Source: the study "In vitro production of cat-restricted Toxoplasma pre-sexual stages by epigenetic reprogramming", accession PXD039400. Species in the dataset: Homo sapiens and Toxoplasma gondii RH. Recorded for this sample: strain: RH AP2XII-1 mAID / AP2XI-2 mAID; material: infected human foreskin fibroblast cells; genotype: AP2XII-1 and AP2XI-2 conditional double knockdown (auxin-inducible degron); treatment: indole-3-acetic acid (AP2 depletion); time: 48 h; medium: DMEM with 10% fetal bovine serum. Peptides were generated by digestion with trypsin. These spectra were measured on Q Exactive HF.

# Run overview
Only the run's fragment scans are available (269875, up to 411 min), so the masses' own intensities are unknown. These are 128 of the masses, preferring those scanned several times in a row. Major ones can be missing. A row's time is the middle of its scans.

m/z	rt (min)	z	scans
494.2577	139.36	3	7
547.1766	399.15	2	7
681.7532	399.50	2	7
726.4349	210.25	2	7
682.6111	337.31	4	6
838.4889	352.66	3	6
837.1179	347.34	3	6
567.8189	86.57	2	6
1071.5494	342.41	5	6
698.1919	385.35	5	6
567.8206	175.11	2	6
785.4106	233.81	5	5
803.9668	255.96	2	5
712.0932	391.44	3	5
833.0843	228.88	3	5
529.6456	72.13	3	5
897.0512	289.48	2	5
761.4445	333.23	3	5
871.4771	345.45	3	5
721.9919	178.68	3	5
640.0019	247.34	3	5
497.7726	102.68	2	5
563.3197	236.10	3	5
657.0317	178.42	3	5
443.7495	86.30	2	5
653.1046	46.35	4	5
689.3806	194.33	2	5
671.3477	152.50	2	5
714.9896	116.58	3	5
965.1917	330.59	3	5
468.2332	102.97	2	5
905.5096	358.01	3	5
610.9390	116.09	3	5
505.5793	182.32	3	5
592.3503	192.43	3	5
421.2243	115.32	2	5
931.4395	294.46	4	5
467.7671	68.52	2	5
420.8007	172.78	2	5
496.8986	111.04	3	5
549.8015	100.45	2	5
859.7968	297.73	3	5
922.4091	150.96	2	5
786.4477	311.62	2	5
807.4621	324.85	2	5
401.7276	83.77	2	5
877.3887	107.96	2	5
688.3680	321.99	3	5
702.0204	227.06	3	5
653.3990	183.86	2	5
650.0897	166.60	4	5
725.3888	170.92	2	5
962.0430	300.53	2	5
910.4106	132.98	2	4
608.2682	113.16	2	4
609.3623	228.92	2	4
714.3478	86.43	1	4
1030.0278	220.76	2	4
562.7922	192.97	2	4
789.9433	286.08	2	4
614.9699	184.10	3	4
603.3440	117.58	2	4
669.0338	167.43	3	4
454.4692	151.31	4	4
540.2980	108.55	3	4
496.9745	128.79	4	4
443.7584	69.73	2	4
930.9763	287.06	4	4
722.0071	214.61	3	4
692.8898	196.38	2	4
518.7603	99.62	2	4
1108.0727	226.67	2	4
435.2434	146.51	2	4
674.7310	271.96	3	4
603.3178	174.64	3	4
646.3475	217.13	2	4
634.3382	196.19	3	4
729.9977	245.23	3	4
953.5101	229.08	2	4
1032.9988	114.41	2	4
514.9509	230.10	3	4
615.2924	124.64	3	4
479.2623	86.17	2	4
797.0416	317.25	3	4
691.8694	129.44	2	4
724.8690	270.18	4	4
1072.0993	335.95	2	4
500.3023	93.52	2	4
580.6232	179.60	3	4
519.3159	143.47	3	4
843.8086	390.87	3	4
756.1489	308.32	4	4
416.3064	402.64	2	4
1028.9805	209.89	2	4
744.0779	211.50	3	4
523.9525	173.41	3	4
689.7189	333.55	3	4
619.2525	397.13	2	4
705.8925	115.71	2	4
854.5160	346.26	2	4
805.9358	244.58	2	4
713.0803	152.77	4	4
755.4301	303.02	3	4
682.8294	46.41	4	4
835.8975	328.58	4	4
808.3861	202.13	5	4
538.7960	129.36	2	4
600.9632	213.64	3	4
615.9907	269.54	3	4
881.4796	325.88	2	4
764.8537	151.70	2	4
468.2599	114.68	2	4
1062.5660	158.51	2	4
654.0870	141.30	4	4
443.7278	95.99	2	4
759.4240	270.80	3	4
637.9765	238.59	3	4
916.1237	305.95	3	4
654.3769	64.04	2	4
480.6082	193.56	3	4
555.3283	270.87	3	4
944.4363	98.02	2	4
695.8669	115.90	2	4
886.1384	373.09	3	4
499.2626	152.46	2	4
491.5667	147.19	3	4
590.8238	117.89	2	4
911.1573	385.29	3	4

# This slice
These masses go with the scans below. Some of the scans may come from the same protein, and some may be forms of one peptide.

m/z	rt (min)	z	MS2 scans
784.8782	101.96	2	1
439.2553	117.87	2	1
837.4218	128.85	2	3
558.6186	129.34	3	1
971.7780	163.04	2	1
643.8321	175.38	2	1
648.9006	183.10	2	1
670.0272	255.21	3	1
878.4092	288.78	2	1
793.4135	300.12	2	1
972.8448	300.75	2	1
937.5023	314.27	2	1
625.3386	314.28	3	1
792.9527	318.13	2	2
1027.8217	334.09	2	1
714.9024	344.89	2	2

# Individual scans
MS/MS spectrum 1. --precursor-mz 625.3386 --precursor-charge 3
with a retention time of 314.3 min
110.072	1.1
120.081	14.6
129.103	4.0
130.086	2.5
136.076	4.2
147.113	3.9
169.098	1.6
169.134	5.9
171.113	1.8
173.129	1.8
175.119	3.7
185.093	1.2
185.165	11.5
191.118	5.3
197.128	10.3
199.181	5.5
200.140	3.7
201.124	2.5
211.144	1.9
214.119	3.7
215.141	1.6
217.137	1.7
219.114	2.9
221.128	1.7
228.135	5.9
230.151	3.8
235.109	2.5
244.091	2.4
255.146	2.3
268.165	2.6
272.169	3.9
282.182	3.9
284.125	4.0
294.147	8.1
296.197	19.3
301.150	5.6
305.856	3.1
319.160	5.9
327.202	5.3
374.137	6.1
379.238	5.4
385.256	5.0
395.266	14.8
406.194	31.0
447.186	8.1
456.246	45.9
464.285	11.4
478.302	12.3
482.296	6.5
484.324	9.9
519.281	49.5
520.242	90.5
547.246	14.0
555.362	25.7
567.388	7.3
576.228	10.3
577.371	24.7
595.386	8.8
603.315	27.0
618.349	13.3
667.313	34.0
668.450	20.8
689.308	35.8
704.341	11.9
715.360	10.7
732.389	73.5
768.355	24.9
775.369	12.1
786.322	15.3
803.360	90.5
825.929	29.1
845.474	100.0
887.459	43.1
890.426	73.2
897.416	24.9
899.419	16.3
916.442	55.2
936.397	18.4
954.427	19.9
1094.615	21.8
Fragment assignments: 147.11 y1 +K | 319.16 y3 +GD | 406.19 y4 +S | 519.28 y5 +L | 618.35 y6 +V | 732.39 y7 +N | 845.47 y8 +L | 211.14 b2 +IP | 689.31 b6 | 803.36 b7 +N | 916.44 b8 +L | 129.10 y1-H2O | 130.09 y1-NH3 | 301.15 y3-H2O | 715.36 y7-NH3 | 899.42 b8-NH3 | 775.37 a7 | 284.13 internal-PDA | 327.20 internal-LNV | 447.19 internal-PDAY | 576.23 internal-PDAYE | 136.08 Y immonium
Proposed peptide: IPDAYENLLLNVLSGDK, secure, 99%
Source protein: Glucose-6-phosphate 1-dehydrogenase (BN1205_013670, A0A0F7USN9, Toxoplasma gondii)
Another precursor seems to contribute: LVPVVVSLLGETFPEM[Oxidation]K (3+), giving 294.15 y2 | 520.24 y4 | 667.31 y5 | 768.36 y6 | 954.43 y8

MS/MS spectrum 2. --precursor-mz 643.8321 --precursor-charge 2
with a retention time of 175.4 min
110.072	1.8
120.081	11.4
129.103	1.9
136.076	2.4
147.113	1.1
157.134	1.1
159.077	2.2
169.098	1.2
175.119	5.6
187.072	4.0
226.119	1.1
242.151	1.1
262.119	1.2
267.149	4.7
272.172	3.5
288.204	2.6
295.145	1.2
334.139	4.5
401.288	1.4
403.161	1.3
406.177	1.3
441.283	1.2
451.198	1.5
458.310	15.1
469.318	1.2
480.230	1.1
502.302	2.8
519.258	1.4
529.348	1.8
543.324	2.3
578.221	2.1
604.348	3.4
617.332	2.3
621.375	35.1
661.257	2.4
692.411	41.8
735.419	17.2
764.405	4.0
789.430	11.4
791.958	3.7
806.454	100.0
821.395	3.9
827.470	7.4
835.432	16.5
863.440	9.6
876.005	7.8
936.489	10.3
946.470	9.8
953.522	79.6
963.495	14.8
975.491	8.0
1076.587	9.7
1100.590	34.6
Fragment assignments: 175.12 y1 +R | 288.20 y2 +I | 401.29 y3 +I | 458.31 y4 +G | 621.38 y5 +Y | 692.41 y6 +A | 806.45 y7 +N | 953.52 y8 +F | 1100.59 y9 +F | 187.07 b2 +GE | 334.14 b3 +F | 441.28 y4-NH3 | 604.35 y5-NH3 | 789.43 y7-NH3 | 936.49 y8-NH3 | 578.22 b5-NH3 | 159.08 a2 | 262.12 internal-FN | 267.15 internal-FF-CO | 295.15 internal-FF | 120.08 F immonium | 136.08 Y immonium
Proposed peptide: GEFFNAYGIIR, secure, 99%
Source protein: Glucose-6-phosphate 1-dehydrogenase (BN1205_013670, A0A0F7USN9, Toxoplasma gondii)

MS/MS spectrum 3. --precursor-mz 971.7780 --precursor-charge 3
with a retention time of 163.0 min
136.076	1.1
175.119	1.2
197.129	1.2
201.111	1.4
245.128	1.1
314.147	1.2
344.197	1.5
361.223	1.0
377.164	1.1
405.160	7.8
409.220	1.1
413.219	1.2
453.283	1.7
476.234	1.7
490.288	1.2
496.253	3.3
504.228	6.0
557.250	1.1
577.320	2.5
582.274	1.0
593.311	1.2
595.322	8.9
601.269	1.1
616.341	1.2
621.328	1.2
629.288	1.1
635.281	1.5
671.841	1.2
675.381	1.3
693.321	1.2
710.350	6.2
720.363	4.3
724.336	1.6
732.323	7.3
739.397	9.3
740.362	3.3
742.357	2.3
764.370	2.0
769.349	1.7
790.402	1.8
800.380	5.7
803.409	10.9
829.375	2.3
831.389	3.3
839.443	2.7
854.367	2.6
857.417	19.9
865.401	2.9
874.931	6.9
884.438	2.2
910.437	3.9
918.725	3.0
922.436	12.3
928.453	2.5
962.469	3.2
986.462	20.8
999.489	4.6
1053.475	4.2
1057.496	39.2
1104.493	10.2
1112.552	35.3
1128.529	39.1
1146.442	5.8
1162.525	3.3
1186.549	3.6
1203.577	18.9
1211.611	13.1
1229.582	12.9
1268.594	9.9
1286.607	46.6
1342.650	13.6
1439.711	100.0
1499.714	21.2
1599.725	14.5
Fragment assignments: 175.12 y1 +R | 409.22 y3 +YA | 496.25 y4 +S | 595.32 y5 +V | 710.35 y6 +D | 857.42 y7 +F | 986.46 y8 +E | 1057.50 y9 +A | 1128.53 y10 +A | 1229.58 y11 +T | 1286.61 y12 +G | 1499.71 y15 +GGV | 1146.44 b10 | 693.32 y6-NH3 | 1268.59 y12-H2O | 874.93 y18-H2O(2+) | 136.08 Y immonium
Proposed peptide: ELAQDEEDDTPGLGGVGTAAEFDVSYAR selected as M+1, secure, 99%
Source protein: Importin-alpha re-exporter, putative (BN1205_056990, A0A125YW03, Toxoplasma gondii)

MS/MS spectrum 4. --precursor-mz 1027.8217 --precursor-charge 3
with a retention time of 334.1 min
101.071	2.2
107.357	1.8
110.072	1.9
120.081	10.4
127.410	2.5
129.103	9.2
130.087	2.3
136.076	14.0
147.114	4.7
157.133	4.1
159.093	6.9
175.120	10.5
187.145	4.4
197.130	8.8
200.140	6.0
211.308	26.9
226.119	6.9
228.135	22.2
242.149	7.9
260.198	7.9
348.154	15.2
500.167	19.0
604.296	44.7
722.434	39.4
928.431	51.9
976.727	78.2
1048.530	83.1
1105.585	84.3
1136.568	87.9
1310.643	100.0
Fragment assignments: nothing assigned
Proposed peptide: unassigned

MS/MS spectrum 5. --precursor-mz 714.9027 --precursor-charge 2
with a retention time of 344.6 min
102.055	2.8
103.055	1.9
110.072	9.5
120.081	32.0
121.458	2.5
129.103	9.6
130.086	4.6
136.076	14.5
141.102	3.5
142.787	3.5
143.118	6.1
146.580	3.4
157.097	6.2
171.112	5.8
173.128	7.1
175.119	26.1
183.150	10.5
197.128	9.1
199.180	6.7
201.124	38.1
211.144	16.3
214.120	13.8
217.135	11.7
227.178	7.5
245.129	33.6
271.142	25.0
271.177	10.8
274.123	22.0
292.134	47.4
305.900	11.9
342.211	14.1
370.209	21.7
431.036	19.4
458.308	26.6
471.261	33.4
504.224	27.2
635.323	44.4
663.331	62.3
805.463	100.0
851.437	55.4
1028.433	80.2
Fragment assignments: 292.13 y2 +C[Carbamidomethyl]L | 635.32 y5 +PFV | 157.10 b2 +GV | 271.14 b3 +N | 370.21 b4 +V | 471.26 b5 +T | 274.12 y2-H2O | 129.10 a2 | 120.08 F immonium
Proposed peptide: GVNVTPLLPFVC[Carbamidomethyl]L, secure, 99%
Source protein: Importin-alpha re-exporter, putative (BN1205_056990, A0A125YW03, Toxoplasma gondii)

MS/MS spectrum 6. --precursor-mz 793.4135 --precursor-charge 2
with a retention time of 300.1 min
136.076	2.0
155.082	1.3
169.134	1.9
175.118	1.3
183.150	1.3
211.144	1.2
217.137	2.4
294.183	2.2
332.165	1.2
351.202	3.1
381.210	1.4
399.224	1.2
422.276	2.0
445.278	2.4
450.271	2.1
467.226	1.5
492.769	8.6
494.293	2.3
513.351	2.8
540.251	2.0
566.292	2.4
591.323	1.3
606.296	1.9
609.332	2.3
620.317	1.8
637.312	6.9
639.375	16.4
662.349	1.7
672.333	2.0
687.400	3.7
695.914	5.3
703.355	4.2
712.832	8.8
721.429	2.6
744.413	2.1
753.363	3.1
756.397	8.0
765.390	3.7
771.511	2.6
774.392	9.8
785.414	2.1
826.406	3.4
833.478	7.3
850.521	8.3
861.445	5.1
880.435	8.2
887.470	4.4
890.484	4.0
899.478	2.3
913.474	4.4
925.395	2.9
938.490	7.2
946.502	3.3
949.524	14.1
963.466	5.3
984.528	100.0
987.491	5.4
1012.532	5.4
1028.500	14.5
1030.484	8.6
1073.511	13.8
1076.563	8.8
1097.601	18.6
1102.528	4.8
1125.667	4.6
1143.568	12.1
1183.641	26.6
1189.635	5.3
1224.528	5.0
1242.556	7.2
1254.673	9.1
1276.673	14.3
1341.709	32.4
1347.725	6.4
Fragment assignments: 294.18 y2 +FK | 494.29 y4 +TV | 721.43 y6 +LN | 949.52 y8 +DL | 1183.64 y10 +SF | 1254.67 y11 +A | 1341.71 y12 +S | 332.17 b3 +LMS | 637.31 b6 +ASF | 591.32 y5-NH3 | 662.35 y12-H2O(2+) | 217.14 a2
Proposed peptide: LMSASFDLLNTVFK, probable, 90%
Source protein: Importin-alpha re-exporter, putative (BN1205_056990, A0A125YW03, Toxoplasma gondii)

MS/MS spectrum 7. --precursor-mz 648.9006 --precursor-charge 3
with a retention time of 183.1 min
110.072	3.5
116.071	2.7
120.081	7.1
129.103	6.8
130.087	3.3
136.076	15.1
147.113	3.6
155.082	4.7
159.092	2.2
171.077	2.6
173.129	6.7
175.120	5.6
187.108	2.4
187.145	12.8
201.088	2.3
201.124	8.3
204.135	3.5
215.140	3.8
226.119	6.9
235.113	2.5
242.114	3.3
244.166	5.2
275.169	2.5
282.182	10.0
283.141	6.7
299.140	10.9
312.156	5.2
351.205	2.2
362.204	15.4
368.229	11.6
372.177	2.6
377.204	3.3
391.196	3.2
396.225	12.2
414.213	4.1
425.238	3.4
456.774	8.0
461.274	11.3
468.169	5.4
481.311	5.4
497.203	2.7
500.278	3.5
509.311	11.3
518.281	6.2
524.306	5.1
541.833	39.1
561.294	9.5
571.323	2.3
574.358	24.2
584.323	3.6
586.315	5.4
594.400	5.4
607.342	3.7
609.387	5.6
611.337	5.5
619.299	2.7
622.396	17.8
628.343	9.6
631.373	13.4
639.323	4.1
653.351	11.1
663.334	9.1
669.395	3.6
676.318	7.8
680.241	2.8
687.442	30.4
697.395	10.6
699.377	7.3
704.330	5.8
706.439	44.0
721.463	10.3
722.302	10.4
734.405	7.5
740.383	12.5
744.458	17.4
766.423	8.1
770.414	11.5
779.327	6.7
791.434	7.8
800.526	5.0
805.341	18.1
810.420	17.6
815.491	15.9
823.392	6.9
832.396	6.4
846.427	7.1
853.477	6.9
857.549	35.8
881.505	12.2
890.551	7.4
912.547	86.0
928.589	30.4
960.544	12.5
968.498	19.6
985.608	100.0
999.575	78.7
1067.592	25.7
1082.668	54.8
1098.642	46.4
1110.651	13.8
Fragment assignments: nothing assigned
Proposed peptide: no reliable match
Several fragments fit a peptide of similar m/z: TLPGAGLLLVSAGK (2+), giving 147.11 y1 | 204.14 y2 | 215.14 b2 | 362.20 y4 | 461.27 y5 | 574.36 y6 | 687.44 y7 | 800.53 y8 | 857.55 y9 | 928.59 y10 | 985.61 y11

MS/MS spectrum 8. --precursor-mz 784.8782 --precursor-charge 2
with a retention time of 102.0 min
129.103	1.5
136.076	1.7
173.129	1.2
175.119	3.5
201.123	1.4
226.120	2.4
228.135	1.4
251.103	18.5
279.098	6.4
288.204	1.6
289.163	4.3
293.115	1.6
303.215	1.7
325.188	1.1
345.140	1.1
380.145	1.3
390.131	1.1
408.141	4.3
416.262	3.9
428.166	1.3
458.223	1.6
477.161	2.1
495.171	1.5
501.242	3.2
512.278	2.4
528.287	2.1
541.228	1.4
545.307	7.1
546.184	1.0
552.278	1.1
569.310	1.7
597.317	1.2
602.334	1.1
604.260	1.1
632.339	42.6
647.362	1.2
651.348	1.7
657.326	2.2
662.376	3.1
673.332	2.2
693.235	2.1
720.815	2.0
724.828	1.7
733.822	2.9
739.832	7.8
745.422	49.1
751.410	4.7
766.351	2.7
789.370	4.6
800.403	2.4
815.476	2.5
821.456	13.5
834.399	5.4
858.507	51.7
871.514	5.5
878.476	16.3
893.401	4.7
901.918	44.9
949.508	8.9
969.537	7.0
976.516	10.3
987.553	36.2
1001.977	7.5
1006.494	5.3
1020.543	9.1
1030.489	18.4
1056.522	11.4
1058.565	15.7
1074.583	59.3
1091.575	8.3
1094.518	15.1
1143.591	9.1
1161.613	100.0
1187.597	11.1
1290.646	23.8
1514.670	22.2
Fragment assignments: 175.12 y1 +R | 288.20 y2 +L | 416.26 y3 +Q | 545.31 y4 +E | 632.34 y5 +S | 745.42 y6 +L | 858.51 y7 +L | 987.55 y8 +E | 1074.58 y9 +S | 1161.61 y10 +S | 1290.65 y11 +E | 279.10 b2 +DY | 408.14 b3 +E | 495.17 b4 +S | 969.54 y8-H2O | 390.13 b3-H2O | 477.16 b4-H2O | 693.24 b6-H2O | 251.10 a2 | 380.15 a3 | 173.13 internal-LS-CO | 201.12 internal-LS | 293.12 internal-YE | 345.14 internal-SEQ | 458.22 internal-LSEQ | 136.08 Y immonium
Proposed peptide: DYESSELLSEQLR, secure, 99%
Source protein: Glucose-6-phosphate 1-dehydrogenase (BN1205_013670, A0A0F7USN9, Toxoplasma gondii)

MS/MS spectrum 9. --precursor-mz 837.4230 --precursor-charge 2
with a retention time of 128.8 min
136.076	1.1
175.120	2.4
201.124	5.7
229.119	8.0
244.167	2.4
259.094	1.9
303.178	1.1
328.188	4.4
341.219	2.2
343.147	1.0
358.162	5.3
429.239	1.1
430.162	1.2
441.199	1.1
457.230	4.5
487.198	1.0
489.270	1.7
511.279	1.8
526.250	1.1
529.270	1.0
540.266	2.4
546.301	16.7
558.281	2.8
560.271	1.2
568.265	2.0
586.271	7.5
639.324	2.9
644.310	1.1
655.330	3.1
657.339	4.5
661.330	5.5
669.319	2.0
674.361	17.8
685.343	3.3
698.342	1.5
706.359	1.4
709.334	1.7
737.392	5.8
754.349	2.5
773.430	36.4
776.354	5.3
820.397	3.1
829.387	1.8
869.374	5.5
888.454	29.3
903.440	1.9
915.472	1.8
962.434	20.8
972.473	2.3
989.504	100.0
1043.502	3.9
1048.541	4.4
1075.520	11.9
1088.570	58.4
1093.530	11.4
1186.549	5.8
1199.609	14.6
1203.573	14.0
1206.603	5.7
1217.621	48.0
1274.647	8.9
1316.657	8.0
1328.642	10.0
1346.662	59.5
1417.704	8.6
Fragment assignments: 175.12 y1 +R | 303.18 y2 +Q | 546.30 y5 +GSV | 674.36 y6 +Q | 773.43 y7 +V | 888.45 y8 +D | 989.50 y9 +T | 1088.57 y10 +V | 1217.62 y11 +E | 1346.66 y12 +E | 229.12 b2 +DL | 328.19 b3 +V | 457.23 b4 +E | 586.27 b5 +E | 685.34 b6 +V | 529.27 y5-NH3 | 657.34 y6-NH3 | 972.47 y9-NH3 | 1199.61 y11-H2O | 1328.64 y12-H2O | 568.27 b5-H2O | 201.12 a2 | 429.24 a4 | 558.28 a5 | 259.09 internal-EE | 358.16 internal-VEE
Proposed peptide: DLVEEVTDVQGSVQR, secure, 99%
Source protein: Importin-alpha re-exporter, putative (BN1205_056990, A0A125YW03, Toxoplasma gondii)

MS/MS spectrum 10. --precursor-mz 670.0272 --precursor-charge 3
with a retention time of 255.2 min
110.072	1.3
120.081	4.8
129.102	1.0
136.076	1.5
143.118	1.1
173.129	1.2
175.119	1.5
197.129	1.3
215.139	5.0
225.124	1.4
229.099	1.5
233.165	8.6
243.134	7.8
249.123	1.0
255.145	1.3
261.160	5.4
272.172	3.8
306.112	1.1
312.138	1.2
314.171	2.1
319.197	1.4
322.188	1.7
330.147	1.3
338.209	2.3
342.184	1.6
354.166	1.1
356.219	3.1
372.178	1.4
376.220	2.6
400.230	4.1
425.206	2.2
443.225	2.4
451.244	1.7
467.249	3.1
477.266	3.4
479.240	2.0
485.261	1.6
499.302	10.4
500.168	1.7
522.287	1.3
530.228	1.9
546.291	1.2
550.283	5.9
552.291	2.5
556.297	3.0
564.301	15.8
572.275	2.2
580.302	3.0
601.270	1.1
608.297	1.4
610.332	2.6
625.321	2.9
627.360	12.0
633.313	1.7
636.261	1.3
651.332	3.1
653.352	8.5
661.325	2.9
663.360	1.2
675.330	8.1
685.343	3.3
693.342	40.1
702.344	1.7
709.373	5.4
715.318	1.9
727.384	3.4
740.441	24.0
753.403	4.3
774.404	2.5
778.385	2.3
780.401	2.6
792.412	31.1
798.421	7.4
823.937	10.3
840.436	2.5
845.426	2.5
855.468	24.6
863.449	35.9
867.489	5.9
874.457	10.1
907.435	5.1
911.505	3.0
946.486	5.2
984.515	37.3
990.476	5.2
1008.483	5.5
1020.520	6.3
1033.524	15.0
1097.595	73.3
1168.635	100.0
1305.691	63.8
Fragment assignments: 175.12 y1 +R | 272.17 y2 +P | 400.23 y3 +Q | 499.30 y4 +V | 627.36 y5 +Q | 740.44 y6 +L | 855.47 y7 +D | 984.52 y8 +E | 1097.60 y9 +L | 1168.64 y10 +A | 1305.69 y11 +H | 653.35 y11(2+) | 823.94 y14(2+) +PML | 874.46 y15(2+) +T | 261.16 b2 +IF | 840.44 b7 | 255.15 y2-NH3 | 610.33 y5-NH3 | 233.17 a2 | 229.10 internal-PM | 249.12 internal-FT | 312.14 internal-TPM-H2O | 314.17 internal-ALE | 322.19 internal-LHA | 330.15 internal-TPM | 342.18 internal-PML | 550.28 internal-PMLHA | 663.36 internal-PMLHAL | 110.07 H immonium | 120.08 F immonium
Proposed peptide: IFTPMLHALEDLQVQPR, secure, 99%
Source protein: Glucose-6-phosphate 1-dehydrogenase (BN1205_013670, A0A0F7USN9, Toxoplasma gondii)
Another precursor seems to contribute: ELLELEALSM[Oxidation]AVESTGTAK (3+), giving 243.13 b2 | 319.20 y3 | 356.22 b3 | 376.22 y4 | 477.27 y5 | 485.26 b4 | 564.30 y6 | 693.34 y7 | 727.38 b6 | 792.41 y8 | 798.42 b7 | 863.45 y9 | 911.51 b8

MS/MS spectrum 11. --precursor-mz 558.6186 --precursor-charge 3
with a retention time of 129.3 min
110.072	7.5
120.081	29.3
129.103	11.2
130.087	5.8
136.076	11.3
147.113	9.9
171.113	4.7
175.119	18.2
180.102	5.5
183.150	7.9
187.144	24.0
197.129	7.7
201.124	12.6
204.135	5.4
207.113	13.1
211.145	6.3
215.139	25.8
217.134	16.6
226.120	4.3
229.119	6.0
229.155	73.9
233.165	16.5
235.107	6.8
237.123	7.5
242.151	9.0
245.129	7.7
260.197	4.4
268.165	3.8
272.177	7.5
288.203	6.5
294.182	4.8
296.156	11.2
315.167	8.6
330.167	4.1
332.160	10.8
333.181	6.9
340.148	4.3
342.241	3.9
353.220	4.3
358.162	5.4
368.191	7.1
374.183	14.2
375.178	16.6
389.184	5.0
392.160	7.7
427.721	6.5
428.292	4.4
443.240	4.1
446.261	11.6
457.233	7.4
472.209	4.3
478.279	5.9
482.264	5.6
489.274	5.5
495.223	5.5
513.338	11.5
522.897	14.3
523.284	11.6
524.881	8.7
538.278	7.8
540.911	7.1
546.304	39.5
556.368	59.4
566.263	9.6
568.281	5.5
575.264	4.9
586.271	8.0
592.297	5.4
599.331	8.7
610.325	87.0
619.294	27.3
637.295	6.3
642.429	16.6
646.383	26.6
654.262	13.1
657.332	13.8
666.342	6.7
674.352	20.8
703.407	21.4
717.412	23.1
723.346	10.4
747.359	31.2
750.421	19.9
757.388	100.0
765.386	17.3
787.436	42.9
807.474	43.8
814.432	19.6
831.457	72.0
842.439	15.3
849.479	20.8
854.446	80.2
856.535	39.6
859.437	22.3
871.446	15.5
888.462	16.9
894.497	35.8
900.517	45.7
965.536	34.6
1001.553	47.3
Same neutral mass as scan 9, at another charge. Recurring here: that scan's b2, b4, b5, y1, y5, y6 and y8.
Fragment assignments: 175.12 y1 +R | 489.27 y4 +SVQ | 546.30 y5 +G | 674.35 y6 +Q | 888.46 y8 +DV | 229.12 b2 +DL | 457.23 b4 +VE | 586.27 b5 +E | 657.33 y6-NH3 | 201.12 a2
Proposed peptide: DLVEEVTDVQGSVQR, probable, 90%
Source protein: Importin-alpha re-exporter, putative (BN1205_056990, A0A125YW03, Toxoplasma gondii)

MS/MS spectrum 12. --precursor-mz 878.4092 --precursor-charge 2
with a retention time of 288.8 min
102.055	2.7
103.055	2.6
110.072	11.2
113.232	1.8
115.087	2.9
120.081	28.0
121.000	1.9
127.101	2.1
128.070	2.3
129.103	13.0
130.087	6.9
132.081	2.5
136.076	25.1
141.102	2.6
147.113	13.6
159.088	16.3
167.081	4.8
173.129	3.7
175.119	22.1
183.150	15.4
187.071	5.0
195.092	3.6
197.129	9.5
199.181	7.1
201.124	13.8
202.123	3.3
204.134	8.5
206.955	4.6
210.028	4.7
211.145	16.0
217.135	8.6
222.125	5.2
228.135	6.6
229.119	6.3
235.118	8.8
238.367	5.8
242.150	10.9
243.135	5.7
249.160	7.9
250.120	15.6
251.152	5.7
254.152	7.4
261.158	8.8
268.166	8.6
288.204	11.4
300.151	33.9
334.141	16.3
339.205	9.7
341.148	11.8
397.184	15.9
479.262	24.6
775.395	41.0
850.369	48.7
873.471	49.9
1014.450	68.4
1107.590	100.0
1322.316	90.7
Fragment assignments: nothing assigned
Proposed peptide: no confident match

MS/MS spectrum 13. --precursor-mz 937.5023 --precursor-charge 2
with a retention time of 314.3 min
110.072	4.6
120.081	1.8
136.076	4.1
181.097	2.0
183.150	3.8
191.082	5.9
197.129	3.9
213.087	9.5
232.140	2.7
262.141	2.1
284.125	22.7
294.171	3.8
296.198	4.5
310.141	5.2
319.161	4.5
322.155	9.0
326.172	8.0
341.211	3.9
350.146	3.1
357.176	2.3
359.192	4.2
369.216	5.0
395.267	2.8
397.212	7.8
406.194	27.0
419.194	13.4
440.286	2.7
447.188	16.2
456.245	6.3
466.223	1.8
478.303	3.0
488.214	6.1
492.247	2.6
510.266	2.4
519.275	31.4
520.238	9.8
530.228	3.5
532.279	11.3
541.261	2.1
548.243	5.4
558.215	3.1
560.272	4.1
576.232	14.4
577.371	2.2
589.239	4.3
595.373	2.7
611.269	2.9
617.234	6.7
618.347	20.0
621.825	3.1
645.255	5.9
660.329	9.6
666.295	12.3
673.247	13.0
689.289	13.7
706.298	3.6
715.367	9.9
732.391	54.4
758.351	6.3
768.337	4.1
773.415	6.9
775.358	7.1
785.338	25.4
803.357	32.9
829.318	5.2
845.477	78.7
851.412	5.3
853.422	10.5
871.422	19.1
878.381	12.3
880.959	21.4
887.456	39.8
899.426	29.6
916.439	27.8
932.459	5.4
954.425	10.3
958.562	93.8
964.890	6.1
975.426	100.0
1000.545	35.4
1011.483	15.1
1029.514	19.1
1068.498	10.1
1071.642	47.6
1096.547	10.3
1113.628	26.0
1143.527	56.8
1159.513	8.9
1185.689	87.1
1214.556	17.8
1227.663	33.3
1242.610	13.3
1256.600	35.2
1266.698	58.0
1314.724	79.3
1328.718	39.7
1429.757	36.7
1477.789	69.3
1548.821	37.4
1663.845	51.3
The same neutral mass as scan 1, at another charge and at about the same time. Recurring here: scan 1's b7, b8, y3, y4, y5, y6, y7 and y8.
Fragment assignments: 262.14 y2 +DK | 319.16 y3 +G | 406.19 y4 +S | 519.28 y5 +L | 618.35 y6 +V | 732.39 y7 +N | 845.48 y8 +L | 958.56 y9 +L | 1071.64 y10 +L | 1185.69 y11 +N | 1314.72 y12 +E | 1477.79 y13 +Y | 1548.82 y14 +A | 1663.85 y15 +D | 880.96 y16(2+) +P | 326.17 b3 +IPD | 397.21 b4 +A | 560.27 b5 +Y | 803.36 b7 +EN | 916.44 b8 +L | 1029.51 b9 +L | 715.37 y7-NH3 | 785.34 b7-H2O | 899.43 b8-NH3 | 183.15 a2 | 369.22 a4 | 532.28 a5 | 775.36 a7 | 213.09 internal-PD | 284.13 internal-PDA | 357.18 internal-ENL | 440.29 internal-LLNV | 447.19 internal-PDAY | 520.24 internal-YENL | 576.23 internal-PDAYE | 136.08 Y immonium
Proposed peptide: IPDAYENLLLNVLSGDK, secure, 99%
Source protein: Glucose-6-phosphate 1-dehydrogenase (BN1205_013670, A0A0F7USN9, Toxoplasma gondii)

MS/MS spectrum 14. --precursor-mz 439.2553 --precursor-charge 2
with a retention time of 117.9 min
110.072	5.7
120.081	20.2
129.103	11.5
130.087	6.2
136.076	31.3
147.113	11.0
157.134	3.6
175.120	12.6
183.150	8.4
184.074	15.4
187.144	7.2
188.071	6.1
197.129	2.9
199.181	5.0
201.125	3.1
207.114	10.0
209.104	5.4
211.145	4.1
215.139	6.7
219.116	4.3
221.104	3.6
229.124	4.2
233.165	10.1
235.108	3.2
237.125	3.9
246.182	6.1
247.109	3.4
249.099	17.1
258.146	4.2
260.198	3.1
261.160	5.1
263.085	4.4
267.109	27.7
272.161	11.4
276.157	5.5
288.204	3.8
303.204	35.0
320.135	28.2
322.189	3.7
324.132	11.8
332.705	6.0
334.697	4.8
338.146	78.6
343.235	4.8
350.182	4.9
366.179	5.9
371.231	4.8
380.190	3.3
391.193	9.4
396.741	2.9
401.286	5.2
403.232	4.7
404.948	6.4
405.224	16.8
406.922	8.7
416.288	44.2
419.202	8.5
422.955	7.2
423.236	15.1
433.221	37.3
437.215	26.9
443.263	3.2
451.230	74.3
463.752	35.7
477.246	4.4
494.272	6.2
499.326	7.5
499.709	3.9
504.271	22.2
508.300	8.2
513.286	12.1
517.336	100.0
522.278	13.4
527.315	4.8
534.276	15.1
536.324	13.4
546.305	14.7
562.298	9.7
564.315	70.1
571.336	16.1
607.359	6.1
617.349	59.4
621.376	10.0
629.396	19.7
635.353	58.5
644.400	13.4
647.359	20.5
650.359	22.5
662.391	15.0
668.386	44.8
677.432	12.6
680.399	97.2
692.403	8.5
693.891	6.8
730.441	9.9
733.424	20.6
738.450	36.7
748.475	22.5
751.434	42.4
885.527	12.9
Fragment assignments: 147.11 y1 +K | 276.16 y2 +E | 504.27 y4 +LD | 617.35 y5 +L | 730.44 y6 +L | 261.16 b2 +FL | 129.10 y1-H2O | 130.09 y1-NH3 | 258.15 y2-H2O | 233.17 a2 | 120.08 F immonium
Proposed peptide: FLLLDEK, favoured, 80%
Source protein: Sec1 family domain-containing protein (BN1205_012830, A0A0F7USV2, Toxoplasma gondii), if the peptide is right
Another precursor seems to contribute: EHALLAYTLGVK (3+), giving 246.18 y2 | 267.11 b2 | 303.20 y3 | 338.15 b3 | 416.29 y4 | 451.23 b4 | 517.34 y5 | 564.32 b5 | 635.35 b6 | 680.40 y6 | 751.43 y7

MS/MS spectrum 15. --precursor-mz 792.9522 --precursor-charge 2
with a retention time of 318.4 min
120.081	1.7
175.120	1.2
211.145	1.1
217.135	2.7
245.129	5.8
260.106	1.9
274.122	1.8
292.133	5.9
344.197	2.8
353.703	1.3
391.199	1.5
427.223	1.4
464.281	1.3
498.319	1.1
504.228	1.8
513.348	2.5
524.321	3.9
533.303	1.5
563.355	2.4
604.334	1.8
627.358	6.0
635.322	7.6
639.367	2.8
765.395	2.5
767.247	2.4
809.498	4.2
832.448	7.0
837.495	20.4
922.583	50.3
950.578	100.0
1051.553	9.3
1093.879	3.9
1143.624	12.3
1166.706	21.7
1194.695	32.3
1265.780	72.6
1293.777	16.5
Against scan 5, this peptide measures about 156.10 Da heavier. Recurring here: that scan's y2 and y5. Moved by the same mass: scan 5's b5 to 627.36 (b6 here).
Fragment assignments: 292.13 y2 +C[Carbamidomethyl]L | 391.20 y3 +V | 635.32 y5 +PF | 627.36 b6 | 837.50 b8 +PL | 950.58 b9 +L | 524.32 b10(2+) +P | 1194.70 b11 +F | 1293.78 b12 +V | 274.12 y2-H2O | 353.70 b7-H2O(2+) | 809.50 a8 | 922.58 a9 | 1166.71 a11 | 1265.78 a12 | 211.15 internal-PL | 217.14 internal-PF-CO | 245.13 internal-PF | 260.11 internal-VC[Carbamidomethyl] | 344.20 internal-PFV | 504.23 internal-PFVC[Carbamidomethyl] | 120.08 F immonium
Proposed peptide: RGVNVTPLLPFVC[Carbamidomethyl]L, probable, 90%
Source protein: Importin-alpha re-exporter, putative (BN1205_056990, A0A125YW03, Toxoplasma gondii)

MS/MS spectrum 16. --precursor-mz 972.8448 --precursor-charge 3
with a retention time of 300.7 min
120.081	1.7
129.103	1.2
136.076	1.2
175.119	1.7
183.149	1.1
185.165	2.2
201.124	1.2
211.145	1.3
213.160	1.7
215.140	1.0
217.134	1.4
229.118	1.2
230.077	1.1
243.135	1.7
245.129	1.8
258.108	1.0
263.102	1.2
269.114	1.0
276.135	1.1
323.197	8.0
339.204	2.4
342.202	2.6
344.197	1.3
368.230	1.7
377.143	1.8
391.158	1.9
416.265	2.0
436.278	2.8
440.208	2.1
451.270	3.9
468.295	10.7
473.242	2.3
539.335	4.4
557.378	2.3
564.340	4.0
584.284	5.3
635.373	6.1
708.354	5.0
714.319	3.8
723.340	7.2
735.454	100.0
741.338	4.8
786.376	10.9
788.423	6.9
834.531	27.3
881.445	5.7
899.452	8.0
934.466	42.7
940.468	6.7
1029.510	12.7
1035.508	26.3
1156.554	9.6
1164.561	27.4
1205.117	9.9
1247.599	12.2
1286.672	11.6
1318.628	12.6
Fragment assignments: 175.12 y1 +R | 468.30 y4 +PPV | 539.34 y5 +A | 735.45 y7 +PV | 368.23 y7(2+) | 834.53 y8 +V | 276.14 b3 +GAF | 391.16 b4 +D | 786.38 b9 | 899.45 b10 +L | 451.27 y4-NH3 | 881.45 b10-H2O | 185.17 internal-VL-CO | 201.12 internal-EV-CO | 213.16 internal-VL | 215.14 internal-LE-CO | 229.12 internal-EV | 243.14 internal-LE | 258.11 internal-EQ | 263.10 internal-FD | 342.20 internal-EVL | 120.08 F immonium
Proposed peptide: GAFDPAGGLLEDGNGEVLEQLVPVAPPVR, probable, 90%
Source protein: Sec1 family domain-containing protein (BN1205_012830, A0A0F7USV2, Toxoplasma gondii)

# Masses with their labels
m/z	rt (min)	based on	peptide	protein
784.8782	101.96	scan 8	DYESSELLSEQLR	Glucose-6-phosphate 1-dehydrogenase (A0A0F7USN9)
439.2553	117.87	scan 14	FLLLDEK (uncertain)	Sec1 family domain-containing protein (A0A0F7USV2), if the peptide is right
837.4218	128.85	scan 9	DLVEEVTDVQGSVQR	Importin-alpha re-exporter, putative (A0A125YW03)
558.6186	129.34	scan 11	DLVEEVTDVQGSVQR	Importin-alpha re-exporter, putative (A0A125YW03)
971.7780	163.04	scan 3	ELAQDEEDDTPGLGGVGTAAEFDVSYAR selected as M+1	Importin-alpha re-exporter, putative (A0A125YW03)
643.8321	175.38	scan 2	GEFFNAYGIIR	Glucose-6-phosphate 1-dehydrogenase (A0A0F7USN9)
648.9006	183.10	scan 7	unlabelled	-
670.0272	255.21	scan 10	IFTPMLHALEDLQVQPR	Glucose-6-phosphate 1-dehydrogenase (A0A0F7USN9)
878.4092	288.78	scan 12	unlabelled	-
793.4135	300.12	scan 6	LMSASFDLLNTVFK	Importin-alpha re-exporter, putative (A0A125YW03)
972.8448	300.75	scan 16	GAFDPAGGLLEDGNGEVLEQLVPVAPPVR	Sec1 family domain-containing protein (A0A0F7USV2)
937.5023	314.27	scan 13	IPDAYENLLLNVLSGDK	Glucose-6-phosphate 1-dehydrogenase (A0A0F7USN9)
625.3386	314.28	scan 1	IPDAYENLLLNVLSGDK	Glucose-6-phosphate 1-dehydrogenase (A0A0F7USN9)
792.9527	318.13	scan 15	RGVNVTPLLPFVC[Carbamidomethyl]L	Importin-alpha re-exporter, putative (A0A125YW03)
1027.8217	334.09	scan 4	unlabelled	-
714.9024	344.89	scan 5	GVNVTPLLPFVC[Carbamidomethyl]L	Importin-alpha re-exporter, putative (A0A125YW03)

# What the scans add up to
- Scans 1, 2, 8, 10 and 13: 4 peptides of Glucose-6-phosphate 1-dehydrogenase (BN1205_013670, A0A0F7USN9, Toxoplasma gondii). These scans cover residues 211-223, 282-292, 464-480 and 495-511 of its 560 residues.
- Scans 3, 5, 6, 9, 11 and 15: 5 peptides of Importin-alpha re-exporter, putative (BN1205_056990, A0A125YW03, Toxoplasma gondii). These scans cover residues 816-829, 969-996, 1007-1021 and 1036-1049 of its 1049 residues.